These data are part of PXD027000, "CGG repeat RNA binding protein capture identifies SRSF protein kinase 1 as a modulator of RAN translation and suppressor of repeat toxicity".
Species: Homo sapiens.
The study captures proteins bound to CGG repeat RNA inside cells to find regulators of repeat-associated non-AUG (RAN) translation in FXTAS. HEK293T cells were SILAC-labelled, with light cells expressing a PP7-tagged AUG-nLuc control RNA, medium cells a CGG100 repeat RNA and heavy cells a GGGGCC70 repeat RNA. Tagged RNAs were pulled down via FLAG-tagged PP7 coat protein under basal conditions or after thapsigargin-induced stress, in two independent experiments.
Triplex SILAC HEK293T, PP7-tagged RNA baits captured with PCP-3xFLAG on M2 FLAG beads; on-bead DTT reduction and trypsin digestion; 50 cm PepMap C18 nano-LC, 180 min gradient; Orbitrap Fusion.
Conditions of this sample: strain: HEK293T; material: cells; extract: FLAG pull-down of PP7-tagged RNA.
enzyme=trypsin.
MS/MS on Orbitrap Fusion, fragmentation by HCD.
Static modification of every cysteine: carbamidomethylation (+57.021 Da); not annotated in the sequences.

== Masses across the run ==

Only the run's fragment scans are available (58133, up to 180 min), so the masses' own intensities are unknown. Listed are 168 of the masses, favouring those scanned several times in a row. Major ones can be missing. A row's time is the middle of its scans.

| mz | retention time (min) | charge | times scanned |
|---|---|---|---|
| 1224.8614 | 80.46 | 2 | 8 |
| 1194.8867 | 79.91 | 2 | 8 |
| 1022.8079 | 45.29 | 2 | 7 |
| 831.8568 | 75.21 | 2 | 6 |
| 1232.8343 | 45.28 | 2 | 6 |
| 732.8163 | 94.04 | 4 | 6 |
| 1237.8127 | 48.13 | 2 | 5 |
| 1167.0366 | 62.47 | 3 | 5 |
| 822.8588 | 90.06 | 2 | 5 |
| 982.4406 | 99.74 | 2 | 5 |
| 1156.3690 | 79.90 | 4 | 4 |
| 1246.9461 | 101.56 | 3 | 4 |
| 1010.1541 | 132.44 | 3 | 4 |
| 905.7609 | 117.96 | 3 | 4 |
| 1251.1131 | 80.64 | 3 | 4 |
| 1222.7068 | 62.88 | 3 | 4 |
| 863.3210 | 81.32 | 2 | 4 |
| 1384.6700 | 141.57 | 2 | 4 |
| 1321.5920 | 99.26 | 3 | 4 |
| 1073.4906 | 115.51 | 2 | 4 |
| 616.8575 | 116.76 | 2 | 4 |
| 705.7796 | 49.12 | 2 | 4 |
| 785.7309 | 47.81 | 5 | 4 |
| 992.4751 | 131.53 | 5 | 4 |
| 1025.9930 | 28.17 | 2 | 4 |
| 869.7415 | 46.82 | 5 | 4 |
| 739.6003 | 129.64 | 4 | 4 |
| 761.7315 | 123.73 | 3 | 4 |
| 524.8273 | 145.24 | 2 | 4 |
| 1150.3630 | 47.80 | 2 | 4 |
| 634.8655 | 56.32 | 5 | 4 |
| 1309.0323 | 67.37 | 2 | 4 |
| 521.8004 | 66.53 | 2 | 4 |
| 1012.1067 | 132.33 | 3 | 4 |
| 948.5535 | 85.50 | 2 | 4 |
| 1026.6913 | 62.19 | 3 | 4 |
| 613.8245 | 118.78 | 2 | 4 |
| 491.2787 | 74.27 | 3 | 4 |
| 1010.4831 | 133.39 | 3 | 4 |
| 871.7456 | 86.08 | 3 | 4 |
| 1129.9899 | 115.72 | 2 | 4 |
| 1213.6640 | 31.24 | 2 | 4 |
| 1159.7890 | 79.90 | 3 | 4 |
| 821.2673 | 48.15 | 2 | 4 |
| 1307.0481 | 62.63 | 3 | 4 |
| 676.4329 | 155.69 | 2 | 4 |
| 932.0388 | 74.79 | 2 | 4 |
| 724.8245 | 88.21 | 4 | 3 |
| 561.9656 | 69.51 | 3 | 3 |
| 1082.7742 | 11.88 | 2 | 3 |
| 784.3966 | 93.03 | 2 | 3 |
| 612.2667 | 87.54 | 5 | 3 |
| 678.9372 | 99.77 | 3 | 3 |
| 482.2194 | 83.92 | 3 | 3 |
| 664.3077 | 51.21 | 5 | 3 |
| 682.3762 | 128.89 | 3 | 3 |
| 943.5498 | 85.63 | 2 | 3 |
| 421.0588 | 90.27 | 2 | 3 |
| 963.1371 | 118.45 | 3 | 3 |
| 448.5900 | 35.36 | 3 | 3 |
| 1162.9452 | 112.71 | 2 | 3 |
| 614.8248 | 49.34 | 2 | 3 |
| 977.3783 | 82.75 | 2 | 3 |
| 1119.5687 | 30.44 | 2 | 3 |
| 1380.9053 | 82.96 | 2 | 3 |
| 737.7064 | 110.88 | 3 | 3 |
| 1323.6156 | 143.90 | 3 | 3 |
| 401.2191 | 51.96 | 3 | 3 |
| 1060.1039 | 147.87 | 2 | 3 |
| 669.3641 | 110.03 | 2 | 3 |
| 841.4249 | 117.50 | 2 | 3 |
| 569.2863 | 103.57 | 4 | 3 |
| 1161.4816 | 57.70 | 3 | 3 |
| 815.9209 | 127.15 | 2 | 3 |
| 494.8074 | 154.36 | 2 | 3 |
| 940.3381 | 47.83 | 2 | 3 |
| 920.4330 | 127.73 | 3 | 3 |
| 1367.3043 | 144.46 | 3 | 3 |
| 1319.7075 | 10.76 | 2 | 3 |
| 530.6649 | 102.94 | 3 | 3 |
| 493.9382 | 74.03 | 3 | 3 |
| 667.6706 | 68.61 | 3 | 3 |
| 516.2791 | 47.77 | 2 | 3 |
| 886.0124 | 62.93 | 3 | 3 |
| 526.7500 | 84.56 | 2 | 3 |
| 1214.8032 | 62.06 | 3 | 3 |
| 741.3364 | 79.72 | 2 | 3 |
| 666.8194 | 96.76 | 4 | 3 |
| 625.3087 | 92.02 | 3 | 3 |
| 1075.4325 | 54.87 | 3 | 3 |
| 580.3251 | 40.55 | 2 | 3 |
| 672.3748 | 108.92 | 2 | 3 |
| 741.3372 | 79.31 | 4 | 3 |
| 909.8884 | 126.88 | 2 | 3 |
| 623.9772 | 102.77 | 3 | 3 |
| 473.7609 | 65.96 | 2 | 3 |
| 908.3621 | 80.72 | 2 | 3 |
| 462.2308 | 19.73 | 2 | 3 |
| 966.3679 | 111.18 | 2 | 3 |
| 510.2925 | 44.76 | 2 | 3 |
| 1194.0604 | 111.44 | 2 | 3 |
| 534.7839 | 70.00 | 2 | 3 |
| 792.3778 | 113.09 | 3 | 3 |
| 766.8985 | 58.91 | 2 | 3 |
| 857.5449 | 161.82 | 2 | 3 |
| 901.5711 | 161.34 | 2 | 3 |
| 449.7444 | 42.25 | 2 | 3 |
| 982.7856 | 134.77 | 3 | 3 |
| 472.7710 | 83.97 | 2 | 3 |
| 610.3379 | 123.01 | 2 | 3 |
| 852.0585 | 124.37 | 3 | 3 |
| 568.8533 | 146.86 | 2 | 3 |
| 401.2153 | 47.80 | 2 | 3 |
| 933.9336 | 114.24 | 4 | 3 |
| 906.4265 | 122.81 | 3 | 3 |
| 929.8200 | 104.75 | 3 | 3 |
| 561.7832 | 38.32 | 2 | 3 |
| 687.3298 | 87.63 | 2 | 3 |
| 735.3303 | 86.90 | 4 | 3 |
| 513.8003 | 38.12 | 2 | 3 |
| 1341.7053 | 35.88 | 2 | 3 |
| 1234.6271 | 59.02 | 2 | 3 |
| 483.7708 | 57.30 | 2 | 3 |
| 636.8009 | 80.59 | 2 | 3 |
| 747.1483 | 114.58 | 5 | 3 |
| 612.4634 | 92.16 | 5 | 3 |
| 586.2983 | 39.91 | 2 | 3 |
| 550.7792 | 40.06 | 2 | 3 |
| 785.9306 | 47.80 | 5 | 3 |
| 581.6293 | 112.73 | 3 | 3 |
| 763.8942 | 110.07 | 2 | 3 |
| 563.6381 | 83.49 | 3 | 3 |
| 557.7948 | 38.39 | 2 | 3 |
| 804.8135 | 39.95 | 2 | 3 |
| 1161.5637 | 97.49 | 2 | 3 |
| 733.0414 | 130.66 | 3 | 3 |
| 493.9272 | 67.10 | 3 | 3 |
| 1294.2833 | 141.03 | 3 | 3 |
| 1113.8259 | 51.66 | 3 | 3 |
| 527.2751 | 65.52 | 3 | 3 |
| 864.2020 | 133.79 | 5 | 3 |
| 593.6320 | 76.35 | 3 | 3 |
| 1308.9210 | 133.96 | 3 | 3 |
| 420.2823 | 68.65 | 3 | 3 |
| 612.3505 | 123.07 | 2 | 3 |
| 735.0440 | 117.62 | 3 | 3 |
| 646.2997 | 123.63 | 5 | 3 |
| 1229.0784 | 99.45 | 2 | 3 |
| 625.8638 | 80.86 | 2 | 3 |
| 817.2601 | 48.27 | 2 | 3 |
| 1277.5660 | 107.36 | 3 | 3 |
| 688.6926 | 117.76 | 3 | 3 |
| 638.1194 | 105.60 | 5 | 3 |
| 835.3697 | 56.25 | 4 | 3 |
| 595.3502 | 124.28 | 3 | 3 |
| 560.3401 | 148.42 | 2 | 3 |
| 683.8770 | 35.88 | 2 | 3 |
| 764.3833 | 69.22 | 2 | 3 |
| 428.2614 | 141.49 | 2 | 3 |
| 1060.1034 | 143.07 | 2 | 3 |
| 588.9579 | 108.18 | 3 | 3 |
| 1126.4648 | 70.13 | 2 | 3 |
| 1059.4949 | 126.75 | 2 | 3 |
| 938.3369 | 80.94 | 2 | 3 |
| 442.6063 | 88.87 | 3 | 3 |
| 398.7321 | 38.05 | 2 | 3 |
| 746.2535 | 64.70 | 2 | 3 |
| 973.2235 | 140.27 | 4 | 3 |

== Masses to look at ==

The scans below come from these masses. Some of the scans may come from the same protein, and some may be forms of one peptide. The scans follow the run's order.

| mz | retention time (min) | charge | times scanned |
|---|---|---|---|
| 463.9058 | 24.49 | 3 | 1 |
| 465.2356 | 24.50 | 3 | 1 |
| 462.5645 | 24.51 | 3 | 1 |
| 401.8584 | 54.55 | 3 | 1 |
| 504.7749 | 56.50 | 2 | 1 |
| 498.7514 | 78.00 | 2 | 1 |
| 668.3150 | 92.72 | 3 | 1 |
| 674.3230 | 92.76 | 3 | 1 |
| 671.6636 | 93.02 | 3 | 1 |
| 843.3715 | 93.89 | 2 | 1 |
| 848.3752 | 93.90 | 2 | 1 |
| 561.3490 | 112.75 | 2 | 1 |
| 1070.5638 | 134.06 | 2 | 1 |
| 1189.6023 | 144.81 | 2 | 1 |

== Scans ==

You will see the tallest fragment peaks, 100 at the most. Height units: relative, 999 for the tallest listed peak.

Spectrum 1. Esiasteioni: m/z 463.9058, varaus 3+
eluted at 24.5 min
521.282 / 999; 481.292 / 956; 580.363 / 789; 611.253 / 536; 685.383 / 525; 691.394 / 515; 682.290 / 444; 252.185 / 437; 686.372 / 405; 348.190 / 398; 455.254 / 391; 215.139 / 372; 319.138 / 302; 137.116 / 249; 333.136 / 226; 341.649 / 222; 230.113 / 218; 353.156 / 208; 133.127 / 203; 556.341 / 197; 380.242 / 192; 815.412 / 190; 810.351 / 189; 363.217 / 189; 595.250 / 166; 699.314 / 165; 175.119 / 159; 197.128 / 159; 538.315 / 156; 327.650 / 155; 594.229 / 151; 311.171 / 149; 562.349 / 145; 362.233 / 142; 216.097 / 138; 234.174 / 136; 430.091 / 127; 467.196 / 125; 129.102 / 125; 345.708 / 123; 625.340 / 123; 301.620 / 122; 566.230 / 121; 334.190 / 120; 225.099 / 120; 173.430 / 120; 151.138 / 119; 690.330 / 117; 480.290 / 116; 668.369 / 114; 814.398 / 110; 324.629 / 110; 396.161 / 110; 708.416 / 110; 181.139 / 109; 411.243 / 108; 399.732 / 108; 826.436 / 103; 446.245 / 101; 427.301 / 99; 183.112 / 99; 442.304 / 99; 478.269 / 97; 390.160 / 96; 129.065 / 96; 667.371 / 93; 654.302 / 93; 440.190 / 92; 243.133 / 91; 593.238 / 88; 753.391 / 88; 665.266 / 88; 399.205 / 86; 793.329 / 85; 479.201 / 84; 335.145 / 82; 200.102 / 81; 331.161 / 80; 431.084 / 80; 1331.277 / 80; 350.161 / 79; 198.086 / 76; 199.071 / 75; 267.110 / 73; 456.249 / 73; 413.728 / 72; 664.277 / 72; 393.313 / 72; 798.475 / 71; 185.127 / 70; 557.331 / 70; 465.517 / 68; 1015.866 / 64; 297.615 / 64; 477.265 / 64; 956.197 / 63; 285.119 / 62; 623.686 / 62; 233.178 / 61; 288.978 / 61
Proposed sequence: SQHSGNAQVTQTK(+4.03) (prob. 99%)
Source protein: ATP-dependent RNA helicase DDX1 (DDX1, Q92499)
Annotation:
133.127	y1-H2O+
151.138	y1+
198.086	b2-H2O+
199.071	b2-NH3+
216.097	b2+
234.174	y2-H2O+
252.185	y2+
297.615	b6-NH3++
331.161	internal-TQT
333.136	b7-NH3++
335.145	b3-H2O+
341.649	b7++
345.708	y6-H2O++
353.156	b3+
362.233	y3-H2O+
363.217	y3-NH3+
380.242	y3+
396.161	internal-HSGN
440.190	b4+
479.201	b5-H2O+
481.292	y4+
562.349	y5-H2O+
580.363	y5+
593.238	b6-H2O+
594.229	b6-NH3+
611.253	b6+
664.277	b7-H2O+
665.266	b7-NH3+
682.290	b7+
691.394	y6-NH3+
708.416	y6+
793.329	b8-NH3+
810.351	b8+

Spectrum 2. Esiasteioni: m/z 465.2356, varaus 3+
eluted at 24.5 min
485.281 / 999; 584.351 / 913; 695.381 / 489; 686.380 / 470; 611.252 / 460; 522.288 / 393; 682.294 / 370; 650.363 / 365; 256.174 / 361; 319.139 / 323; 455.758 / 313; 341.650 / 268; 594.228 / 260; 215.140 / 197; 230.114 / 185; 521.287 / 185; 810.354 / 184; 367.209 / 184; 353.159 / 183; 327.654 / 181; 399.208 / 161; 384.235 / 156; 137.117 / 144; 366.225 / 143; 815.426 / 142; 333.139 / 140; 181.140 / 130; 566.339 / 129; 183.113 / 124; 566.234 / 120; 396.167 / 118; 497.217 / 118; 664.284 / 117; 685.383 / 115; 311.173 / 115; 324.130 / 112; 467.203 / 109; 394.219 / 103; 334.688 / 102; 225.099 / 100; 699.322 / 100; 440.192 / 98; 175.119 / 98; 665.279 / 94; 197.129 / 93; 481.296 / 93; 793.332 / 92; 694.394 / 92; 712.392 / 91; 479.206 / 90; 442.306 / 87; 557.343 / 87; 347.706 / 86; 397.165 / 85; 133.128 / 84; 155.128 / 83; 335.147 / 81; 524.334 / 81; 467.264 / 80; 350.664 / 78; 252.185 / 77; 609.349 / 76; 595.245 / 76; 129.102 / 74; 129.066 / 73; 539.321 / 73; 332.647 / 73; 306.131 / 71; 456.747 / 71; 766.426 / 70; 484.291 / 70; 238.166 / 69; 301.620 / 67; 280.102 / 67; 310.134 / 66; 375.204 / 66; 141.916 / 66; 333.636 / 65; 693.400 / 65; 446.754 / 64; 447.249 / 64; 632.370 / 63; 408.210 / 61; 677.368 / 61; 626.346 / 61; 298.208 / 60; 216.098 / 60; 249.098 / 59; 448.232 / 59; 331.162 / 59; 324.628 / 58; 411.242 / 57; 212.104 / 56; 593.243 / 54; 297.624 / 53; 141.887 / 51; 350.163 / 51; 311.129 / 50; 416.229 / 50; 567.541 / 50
Against scan 1, this peptide measures about 3.99 Da heavier. Shared peaks include scan 1's b2+, b3+, b4+, b6+, b7+, b7++ and b8+. Moved by the same mass: that scan's y1+ to 155.128, y2+ to 256.174, y3+ to 384.235, y4+ to 485.281, y5+ to 584.351.
Proposed sequence: SQHSGNAQVTQTK(+8.01) (prob. 99%)
Source protein: ATP-dependent RNA helicase DDX1 (DDX1, Q92499)
Annotation:
137.117	y1-H2O+
155.128	y1+
212.104	internal-TQ-H2O
216.098	b2+
225.099	internal-HS
230.114	internal-TQ
238.166	y2-H2O+
256.174	y2+
306.131	b6++
331.162	internal-TQT
332.647	b7-H2O++
333.139	b7-NH3++
335.147	b3-H2O+
341.650	b7++
347.706	y6-H2O++
353.159	b3+
366.225	y3-H2O+
367.209	y3-NH3+
384.235	y3+
396.167	internal-HSGN
397.165	b8-NH3++
440.192	b4+
467.264	y4-H2O+
479.206	b5-H2O+
485.281	y4+
497.217	b5+
566.339	y5-H2O+
584.351	y5+
593.243	b6-H2O+
594.228	b6-NH3+
611.252	b6+
664.284	b7-H2O+
682.294	b7+
694.394	y6-H2O+
695.381	y6-NH3+
766.426	y7-NH3+
793.332	b8-NH3+
810.354	b8+

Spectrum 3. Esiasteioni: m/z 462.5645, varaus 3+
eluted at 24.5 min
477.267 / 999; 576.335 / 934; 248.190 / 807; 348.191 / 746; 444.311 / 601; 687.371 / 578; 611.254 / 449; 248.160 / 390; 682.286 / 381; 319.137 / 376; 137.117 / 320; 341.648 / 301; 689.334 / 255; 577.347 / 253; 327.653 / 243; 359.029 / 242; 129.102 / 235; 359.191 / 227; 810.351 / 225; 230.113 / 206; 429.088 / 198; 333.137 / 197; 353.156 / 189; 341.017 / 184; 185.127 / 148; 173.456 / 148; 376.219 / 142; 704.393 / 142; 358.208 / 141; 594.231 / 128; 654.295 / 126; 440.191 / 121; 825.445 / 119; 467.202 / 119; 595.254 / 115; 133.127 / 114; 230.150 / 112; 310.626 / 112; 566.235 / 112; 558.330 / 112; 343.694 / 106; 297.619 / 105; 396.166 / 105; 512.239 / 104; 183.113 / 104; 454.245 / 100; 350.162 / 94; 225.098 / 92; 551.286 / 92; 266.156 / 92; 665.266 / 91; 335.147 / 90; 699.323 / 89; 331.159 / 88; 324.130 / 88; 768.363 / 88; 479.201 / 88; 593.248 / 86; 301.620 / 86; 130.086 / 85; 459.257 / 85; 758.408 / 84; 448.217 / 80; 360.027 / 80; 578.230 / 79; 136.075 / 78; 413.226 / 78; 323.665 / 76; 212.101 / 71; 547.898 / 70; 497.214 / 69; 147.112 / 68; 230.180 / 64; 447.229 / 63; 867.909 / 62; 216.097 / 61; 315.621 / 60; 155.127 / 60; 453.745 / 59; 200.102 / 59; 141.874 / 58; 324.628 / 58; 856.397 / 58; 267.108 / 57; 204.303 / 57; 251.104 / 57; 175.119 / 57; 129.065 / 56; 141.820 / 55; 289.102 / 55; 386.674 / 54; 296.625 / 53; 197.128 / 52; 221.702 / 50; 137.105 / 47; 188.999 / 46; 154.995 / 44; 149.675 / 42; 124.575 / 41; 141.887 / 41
Compared with scan 1, this peptide measures about 4.02 Da lighter. Shared peaks include that scan's b2+, b3+, b4+, b6+, b7+, b7++ and b8+. Shifted by that mass: that scan's y1+ to 147.112, y2+ to 248.160, y3+ to 376.219, y4+ to 477.267, y5+ to 576.335.
Proposed sequence: SQHSGNAQVTQTK (prob. 99%)
Source protein: ATP-dependent RNA helicase DDX1 (DDX1, Q92499)
Annotation:
129.102	y1-H2O+
130.086	y1-NH3+
147.112	y1+
200.102	internal-AQ
212.101	internal-TQ-H2O
216.097	b2+
225.098	internal-HS
230.113	internal-TQ
230.150	y2-H2O+
248.160	y2+
297.619	b6-NH3++
331.159	internal-TQT
333.137	b7-NH3++
335.147	b3-H2O+
341.648	b7++
343.694	y6-H2O++
353.156	b3+
358.208	y3-H2O+
359.191	y3-NH3+
376.219	y3+
440.191	b4+
459.257	y4-H2O+
477.267	y4+
479.201	b5-H2O+
497.214	b5+
558.330	y5-H2O+
576.335	y5+
593.248	b6-H2O+
594.231	b6-NH3+
611.254	b6+
654.295	a7+
665.266	b7-NH3+
682.286	b7+
687.371	y6-NH3+
704.393	y6+
758.408	y7-NH3+
810.351	b8+

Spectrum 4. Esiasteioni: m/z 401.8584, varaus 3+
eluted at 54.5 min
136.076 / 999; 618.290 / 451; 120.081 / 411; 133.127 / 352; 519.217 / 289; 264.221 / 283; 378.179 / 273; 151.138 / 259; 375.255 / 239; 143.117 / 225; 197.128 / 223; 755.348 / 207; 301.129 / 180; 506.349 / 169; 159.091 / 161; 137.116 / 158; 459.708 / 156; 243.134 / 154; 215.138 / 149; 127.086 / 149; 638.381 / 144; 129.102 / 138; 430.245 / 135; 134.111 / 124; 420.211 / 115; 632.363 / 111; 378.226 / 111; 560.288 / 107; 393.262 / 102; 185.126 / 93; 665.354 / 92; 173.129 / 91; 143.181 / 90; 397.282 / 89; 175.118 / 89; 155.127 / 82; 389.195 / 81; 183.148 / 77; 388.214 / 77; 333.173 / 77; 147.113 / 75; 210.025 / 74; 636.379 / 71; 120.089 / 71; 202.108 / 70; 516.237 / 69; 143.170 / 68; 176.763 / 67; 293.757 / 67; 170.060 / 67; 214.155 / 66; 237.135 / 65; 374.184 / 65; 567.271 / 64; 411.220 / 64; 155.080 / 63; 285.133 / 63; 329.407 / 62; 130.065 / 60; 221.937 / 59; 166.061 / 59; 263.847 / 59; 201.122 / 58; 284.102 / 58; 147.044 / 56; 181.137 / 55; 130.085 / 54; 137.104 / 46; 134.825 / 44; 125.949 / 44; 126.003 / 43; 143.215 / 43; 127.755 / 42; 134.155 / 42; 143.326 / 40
Proposed sequence: VWYHVCSSR(+10.01) (prob. 99%)
Source protein: ATP-dependent RNA helicase DDX1 (DDX1, Q92499)
Annotation:
136.076	imm Y
159.091	imm W
185.126	y1+
378.179	y6++
459.708	y7++
519.217	y4+
618.290	y5+
755.348	y6+

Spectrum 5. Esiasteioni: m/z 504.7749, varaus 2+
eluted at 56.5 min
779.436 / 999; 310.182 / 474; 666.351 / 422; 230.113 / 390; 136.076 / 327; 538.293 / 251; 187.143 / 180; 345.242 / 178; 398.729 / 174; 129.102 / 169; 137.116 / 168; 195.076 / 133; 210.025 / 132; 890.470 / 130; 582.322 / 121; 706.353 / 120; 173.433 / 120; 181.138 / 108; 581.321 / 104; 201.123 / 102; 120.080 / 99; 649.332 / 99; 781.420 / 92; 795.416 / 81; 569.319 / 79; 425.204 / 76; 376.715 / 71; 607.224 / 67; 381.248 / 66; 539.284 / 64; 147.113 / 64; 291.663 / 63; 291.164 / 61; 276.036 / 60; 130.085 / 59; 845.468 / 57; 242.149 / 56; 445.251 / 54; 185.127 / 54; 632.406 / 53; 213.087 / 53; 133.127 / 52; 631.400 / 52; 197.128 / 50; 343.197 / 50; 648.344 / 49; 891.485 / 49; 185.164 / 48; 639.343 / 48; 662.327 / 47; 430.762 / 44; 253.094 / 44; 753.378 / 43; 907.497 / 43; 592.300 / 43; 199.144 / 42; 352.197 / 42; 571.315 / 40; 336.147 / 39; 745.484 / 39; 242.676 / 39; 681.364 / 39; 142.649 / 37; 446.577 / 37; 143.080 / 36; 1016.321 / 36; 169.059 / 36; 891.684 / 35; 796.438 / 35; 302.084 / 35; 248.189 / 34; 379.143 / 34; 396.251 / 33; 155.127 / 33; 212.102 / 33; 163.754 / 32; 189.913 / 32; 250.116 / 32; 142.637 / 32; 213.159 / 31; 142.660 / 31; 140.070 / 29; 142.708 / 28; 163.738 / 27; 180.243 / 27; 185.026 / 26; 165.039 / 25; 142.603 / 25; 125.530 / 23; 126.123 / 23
Proposed sequence: TQLQLDER(+6.02) (prob. 99%)
Source protein: Tricarboxylate transport protein, mitochondrial (SLC25A1, P53007)
Annotation:
181.138	y1+
212.102	b2-H2O+
213.087	b2-NH3+
230.113	b2+
242.149	internal-QL
310.182	y2+
343.197	b3+
425.204	y3+
538.293	y4+
648.344	y5-H2O+
666.351	y5+
779.436	y6+
890.470	y7-NH3+
907.497	y7+

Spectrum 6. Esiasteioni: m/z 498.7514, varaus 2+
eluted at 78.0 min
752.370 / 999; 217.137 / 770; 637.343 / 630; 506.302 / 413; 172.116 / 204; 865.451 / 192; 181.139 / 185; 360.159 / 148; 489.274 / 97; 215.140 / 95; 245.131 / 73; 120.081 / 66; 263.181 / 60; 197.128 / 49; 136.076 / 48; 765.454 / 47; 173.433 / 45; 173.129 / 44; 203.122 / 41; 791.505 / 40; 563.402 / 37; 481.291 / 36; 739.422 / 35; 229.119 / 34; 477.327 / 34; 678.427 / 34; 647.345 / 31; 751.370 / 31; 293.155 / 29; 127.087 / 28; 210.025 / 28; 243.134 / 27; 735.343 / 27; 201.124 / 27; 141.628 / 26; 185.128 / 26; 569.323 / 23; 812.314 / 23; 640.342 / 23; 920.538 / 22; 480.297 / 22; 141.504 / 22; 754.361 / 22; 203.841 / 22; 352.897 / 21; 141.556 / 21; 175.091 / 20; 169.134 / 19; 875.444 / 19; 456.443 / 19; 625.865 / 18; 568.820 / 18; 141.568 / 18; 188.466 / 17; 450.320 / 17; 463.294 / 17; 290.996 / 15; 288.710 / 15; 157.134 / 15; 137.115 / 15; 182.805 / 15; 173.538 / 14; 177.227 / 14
Proposed sequence: MIDMPVER(+6.02) (prob. 99%)
Source protein: RNA-binding protein with serine-rich domain 1 (RNPS1, Q15287)
Annotation:
169.134	internal-PV-CO
181.139	y1+
197.128	internal-PV
201.124	internal-ID-CO
217.137	a2+
229.119	internal-ID
245.131	b2+
293.155	y2-NH3+
360.159	b3+
489.274	y4-NH3+
506.302	y4+
637.343	y5+
735.343	y6-NH3+
752.370	y6+
865.451	y7+

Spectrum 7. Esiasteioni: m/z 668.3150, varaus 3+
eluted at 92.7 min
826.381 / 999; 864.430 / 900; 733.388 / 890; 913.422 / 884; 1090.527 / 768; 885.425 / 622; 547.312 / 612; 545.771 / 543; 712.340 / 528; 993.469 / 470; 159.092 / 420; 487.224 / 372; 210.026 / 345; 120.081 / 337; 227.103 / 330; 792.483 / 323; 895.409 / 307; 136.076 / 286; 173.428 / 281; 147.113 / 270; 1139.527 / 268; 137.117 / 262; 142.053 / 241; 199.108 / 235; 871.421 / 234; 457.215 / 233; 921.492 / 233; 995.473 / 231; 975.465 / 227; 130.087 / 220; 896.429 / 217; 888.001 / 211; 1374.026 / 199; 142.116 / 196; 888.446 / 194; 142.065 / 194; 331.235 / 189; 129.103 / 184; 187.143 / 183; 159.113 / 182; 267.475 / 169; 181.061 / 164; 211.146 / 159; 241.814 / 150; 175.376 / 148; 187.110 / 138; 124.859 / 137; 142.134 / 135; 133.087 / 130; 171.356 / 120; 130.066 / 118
Proposed sequence: DNTRPGANSPEMWSEAIK (prob. 99%)
Source protein: ATP-dependent RNA helicase DDX1 (DDX1, Q92499)
Annotation:
129.103	y1-H2O+
130.087	y1-NH3+
147.113	y1+
159.092	imm W
199.108	internal-PE-CO
227.103	internal-PE
331.235	y3+
457.215	b9++
487.224	b4+
545.771	y9++
547.312	y5+
712.340	b7+
733.388	y6+
826.381	b8+
864.430	y7+
885.425	a9+
895.409	b9-H2O+
913.422	b9+
975.465	y8-H2O+
993.469	y8+
1090.527	y9+
1139.527	b11+

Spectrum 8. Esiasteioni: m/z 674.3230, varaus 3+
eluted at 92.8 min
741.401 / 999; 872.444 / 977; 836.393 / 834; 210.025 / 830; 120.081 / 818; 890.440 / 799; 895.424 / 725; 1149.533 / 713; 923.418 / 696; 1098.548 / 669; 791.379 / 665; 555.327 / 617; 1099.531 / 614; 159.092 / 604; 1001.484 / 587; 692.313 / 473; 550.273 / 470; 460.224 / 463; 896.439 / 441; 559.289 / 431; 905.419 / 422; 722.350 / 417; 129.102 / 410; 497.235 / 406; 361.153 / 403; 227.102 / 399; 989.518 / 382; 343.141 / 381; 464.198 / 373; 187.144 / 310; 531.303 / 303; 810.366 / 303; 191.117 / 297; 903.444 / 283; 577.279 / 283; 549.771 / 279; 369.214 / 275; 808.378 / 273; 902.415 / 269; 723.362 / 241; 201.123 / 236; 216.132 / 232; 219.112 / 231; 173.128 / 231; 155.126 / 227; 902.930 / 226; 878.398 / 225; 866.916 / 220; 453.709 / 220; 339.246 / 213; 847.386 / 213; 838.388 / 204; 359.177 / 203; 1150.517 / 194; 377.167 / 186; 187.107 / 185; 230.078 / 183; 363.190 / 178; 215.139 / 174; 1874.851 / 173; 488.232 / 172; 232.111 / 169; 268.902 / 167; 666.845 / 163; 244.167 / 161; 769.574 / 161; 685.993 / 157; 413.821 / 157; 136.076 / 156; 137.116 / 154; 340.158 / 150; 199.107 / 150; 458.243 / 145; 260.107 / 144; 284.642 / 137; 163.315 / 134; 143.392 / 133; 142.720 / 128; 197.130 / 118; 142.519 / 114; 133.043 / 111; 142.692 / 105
Proposed sequence: DNTR(+10.01)PGANSPEMWSEAIK(+8.01) (prob. 99%)
Source protein: ATP-dependent RNA helicase DDX1 (DDX1, Q92499)
Annotation:
137.116	y1-H2O+
155.126	y1+
159.092	imm W
230.078	b2+
339.246	y3+
453.709	b9-NH3++
497.235	b4+
549.771	y9++
555.327	y5+
722.350	b7+
741.401	y6+
836.393	b8+
872.444	y7+
895.424	a9+
896.439	y16++
905.419	b9-H2O+
923.418	b9+
1001.484	y8+
1098.548	y9+
1149.533	b11+

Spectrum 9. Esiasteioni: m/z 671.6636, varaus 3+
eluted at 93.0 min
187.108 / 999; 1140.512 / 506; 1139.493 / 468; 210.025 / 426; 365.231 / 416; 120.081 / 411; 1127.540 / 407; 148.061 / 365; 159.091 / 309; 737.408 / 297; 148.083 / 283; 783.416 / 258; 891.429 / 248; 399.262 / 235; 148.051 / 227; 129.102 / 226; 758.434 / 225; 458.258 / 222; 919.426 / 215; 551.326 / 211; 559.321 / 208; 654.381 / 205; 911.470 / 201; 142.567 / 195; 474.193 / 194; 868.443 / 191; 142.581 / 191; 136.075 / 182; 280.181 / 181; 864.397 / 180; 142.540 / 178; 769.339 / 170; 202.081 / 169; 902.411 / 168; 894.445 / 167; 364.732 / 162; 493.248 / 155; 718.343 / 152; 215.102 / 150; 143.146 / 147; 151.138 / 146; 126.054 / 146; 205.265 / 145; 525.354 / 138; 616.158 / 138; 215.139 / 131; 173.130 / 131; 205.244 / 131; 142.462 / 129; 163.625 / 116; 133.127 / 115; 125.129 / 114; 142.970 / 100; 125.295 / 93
Proposed sequence: DNTR(+6.02)PGANSPEMWSEAIK(+4.03) (prob. 90%)
Source protein: ATP-dependent RNA helicase DDX1 (DDX1, Q92499)
Annotation:
133.127	y1-H2O+
151.138	y1+
159.091	imm W
202.081	a2+
493.248	b4+
551.326	y5+
718.343	b7+
737.408	y6+
868.443	y7+
891.429	a9+
902.411	b9-NH3+
919.426	b9+

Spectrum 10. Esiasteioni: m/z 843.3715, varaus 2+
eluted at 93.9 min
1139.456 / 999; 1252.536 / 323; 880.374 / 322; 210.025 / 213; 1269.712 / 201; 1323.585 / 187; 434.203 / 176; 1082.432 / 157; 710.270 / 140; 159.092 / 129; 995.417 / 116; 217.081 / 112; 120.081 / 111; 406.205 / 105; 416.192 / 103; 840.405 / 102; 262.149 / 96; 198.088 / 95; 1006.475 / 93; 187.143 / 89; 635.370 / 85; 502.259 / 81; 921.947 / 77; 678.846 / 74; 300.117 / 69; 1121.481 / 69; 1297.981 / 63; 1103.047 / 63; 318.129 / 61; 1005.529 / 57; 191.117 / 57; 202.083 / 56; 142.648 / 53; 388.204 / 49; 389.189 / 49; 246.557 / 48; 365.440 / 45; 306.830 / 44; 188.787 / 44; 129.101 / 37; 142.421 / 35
Proposed sequence: GSAFAIGSDGLCCQSR (prob. 99%)
Source protein: ATP-dependent RNA helicase DDX1 (DDX1, Q92499)
Annotation:
120.081	imm F
198.088	b3-H2O+
262.149	y2+
416.192	b5-H2O+
434.203	b5+
710.270	y5+
880.374	y7+
1082.432	y9+
1139.456	y10+
1252.536	y11+
1323.585	y12+

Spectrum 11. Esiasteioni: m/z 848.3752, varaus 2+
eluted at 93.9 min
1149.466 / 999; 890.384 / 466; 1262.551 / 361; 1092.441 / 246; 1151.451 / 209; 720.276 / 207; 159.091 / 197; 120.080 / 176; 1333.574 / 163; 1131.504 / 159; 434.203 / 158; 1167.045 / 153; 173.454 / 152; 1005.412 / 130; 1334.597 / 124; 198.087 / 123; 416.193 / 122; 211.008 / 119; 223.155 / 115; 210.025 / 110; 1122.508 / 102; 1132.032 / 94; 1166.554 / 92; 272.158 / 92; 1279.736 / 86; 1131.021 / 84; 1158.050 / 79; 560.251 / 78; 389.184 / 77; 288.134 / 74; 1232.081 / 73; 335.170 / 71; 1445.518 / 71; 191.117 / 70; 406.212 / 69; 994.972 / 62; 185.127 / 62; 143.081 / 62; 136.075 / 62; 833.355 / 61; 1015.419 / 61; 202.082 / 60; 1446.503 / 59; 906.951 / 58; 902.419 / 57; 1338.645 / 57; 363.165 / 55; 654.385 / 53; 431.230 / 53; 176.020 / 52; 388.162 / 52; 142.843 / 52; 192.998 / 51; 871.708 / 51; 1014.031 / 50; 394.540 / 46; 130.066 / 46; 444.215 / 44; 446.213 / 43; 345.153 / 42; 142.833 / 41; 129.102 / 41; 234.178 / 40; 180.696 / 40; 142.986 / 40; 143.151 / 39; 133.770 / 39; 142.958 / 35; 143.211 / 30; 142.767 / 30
Relative to scan 10, this peptide measures about 10.01 Da heavier. Shared peaks include scan 10's b5+. Moved by the same mass: scan 10's y2+ to 272.158, y5+ to 720.276, y7+ to 890.384, y9+ to 1092.441, y10+ to 1149.466.
Proposed sequence: GSAFAIGSDGLCCQSR(+10.01) (prob. 99%)
Source protein: ATP-dependent RNA helicase DDX1 (DDX1, Q92499)
Annotation:
120.080	imm F
185.127	y1+
198.087	b3-H2O+
272.158	y2+
335.170	a4+
345.153	b4-H2O+
363.165	b4+
416.193	b5-H2O+
434.203	b5+
560.251	y4+
720.276	y5+
833.355	y6+
890.384	y7+
1005.412	y8+
1092.441	y9+
1149.466	y10+
1262.551	y11+
1333.574	y12+

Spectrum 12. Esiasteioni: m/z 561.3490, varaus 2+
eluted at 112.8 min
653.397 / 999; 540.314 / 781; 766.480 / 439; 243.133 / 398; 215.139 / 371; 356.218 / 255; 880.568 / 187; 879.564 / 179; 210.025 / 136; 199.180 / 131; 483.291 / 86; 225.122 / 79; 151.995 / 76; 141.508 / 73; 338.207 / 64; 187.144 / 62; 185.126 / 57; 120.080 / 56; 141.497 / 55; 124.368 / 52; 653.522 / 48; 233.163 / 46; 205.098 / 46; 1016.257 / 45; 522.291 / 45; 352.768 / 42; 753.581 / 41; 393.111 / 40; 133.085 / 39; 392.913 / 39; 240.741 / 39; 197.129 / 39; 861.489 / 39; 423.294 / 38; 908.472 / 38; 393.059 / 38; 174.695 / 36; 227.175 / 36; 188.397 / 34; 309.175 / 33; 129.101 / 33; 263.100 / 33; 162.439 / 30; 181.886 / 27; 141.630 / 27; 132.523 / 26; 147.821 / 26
Proposed sequence: ELLIIGGVAAR(+10.01) (prob. 99%)
Source protein: ATP-dependent RNA helicase DDX1 (DDX1, Q92499)
Annotation:
185.126	y1+
199.180	internal-LL-CO
215.139	a2+
225.122	b2-H2O+
227.175	internal-LL
243.133	b2+
338.207	b3-H2O+
356.218	b3+
483.291	y5+
540.314	y6+
653.397	y7+
766.480	y8+
879.564	y9+
880.568	y9+ M+1

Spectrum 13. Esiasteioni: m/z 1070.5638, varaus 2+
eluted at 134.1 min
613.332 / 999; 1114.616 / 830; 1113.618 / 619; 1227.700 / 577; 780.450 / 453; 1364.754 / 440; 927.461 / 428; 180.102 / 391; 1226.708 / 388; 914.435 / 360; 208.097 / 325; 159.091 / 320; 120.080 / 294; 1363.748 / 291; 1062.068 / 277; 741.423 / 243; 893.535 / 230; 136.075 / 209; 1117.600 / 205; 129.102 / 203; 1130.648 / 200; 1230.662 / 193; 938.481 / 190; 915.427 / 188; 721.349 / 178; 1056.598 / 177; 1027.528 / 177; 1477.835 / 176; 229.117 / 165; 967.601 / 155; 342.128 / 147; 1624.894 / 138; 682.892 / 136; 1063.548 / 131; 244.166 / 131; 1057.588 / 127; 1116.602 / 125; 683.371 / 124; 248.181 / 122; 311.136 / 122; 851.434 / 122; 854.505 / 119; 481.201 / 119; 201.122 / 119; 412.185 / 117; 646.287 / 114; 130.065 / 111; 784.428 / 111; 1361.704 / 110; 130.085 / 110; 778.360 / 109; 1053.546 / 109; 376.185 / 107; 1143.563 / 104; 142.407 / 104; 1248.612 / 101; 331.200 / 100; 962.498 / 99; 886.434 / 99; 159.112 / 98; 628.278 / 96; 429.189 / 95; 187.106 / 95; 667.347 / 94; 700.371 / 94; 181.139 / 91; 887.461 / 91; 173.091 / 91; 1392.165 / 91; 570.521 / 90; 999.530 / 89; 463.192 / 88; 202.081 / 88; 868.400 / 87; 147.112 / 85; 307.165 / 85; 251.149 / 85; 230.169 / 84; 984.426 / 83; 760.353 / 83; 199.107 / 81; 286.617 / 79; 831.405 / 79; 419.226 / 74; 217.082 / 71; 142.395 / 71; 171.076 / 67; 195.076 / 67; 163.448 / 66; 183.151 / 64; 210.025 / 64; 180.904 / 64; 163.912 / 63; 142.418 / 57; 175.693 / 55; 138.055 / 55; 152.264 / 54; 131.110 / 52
Proposed sequence: EAQTSFLHLGYLPNQLFR(+6.02) (prob. 90%)
Source protein: ATP-dependent RNA helicase DDX1 (DDX1, Q92499)
Annotation:
120.080	imm F
136.075	imm Y
173.091	a2+
181.139	y1+
311.136	b3-H2O+
412.185	b4-H2O+
646.287	b6-H2O+
760.353	b7-NH3+
780.450	y6+
893.535	y7+
914.435	b8+
999.530	a9+
1027.528	b9+
1056.598	y8+
1062.068	parent-NH3++
1113.618	y9+
1114.616	y9+ M+1
1226.708	y10+
1227.700	y10+ M+1
1363.748	y11+
1364.754	y11+ M+1

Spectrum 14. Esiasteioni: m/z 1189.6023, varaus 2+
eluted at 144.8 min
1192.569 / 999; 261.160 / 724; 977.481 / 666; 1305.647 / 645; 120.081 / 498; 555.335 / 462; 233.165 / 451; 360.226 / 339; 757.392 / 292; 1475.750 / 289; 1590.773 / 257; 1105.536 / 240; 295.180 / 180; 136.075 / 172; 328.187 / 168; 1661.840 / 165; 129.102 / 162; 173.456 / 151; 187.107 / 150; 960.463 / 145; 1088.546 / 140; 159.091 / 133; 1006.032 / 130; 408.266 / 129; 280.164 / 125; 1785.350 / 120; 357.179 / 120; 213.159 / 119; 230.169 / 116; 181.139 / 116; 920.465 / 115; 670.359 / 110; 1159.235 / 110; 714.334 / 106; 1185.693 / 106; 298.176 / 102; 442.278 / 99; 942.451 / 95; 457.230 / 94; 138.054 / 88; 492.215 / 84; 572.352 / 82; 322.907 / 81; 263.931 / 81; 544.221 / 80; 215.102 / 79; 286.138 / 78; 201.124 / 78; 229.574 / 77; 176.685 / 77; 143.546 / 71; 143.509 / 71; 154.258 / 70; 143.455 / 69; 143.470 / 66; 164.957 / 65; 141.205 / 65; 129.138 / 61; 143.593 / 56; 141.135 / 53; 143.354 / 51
Proposed sequence: FLVLDEADGLLSQGYSDFINR(+6.02) (prob. 99%)
Source protein: ATP-dependent RNA helicase DDX1 (DDX1, Q92499)
Annotation:
120.081	imm F
136.075	imm Y
181.139	y1+
201.124	internal-LS
213.159	internal-LV
233.165	a2+
261.160	b2+
286.138	internal-DGL
295.180	y2+
328.187	internal-VLD
357.179	internal-ADGL
360.226	b3+
408.266	y3+
457.230	internal-VLDE
555.335	y4+
670.359	y5+
757.392	y6+
920.465	y7+
942.451	b9-H2O+
960.463	b9+
977.481	y8+
1105.536	y9+
1192.569	y10+
1305.647	y11+
1475.750	y13+
1590.773	y14+
1661.840	y15+

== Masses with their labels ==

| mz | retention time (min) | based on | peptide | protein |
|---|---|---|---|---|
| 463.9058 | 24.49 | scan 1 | SQHSGNAQVTQTK(+4.03) | DDX1 |
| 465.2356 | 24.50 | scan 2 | SQHSGNAQVTQTK(+8.01) | DDX1 |
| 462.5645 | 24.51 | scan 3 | SQHSGNAQVTQTK | DDX1 |
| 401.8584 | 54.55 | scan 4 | VWYHVCSSR(+10.01) | DDX1 |
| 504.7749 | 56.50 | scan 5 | TQLQLDER(+6.02) | SLC25A1 |
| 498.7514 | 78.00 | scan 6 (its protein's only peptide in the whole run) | MIDMPVER(+6.02) | RNPS1 (rests on one peptide) |
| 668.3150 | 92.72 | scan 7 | DNTRPGANSPEMWSEAIK | DDX1 |
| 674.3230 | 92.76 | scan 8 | DNTR(+10.01)PGANSPEMWSEAIK(+8.01) | DDX1 |
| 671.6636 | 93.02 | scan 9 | DNTR(+6.02)PGANSPEMWSEAIK(+4.03) | DDX1 |
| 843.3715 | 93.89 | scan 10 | GSAFAIGSDGLCCQSR | DDX1 |
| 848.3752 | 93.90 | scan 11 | GSAFAIGSDGLCCQSR(+10.01) | DDX1 |
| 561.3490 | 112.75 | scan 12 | ELLIIGGVAAR(+10.01) | DDX1 |
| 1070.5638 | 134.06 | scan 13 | EAQTSFLHLGYLPNQLFR(+6.02) | DDX1 |
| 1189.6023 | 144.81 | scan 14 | FLVLDEADGLLSQGYSDFINR(+6.02) | DDX1 |

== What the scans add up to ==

- Scans 1, 2, 3, 4, 7, 8, 9, 10, 11, 12, 13 and 14: 7 peptides of ATP-dependent RNA helicase DDX1 (DDX1, Q92499). These scans cover residues 99-114, 269-281, 320-330, 366-386, 473-490, 626-634 and 721-738 of its 740 residues.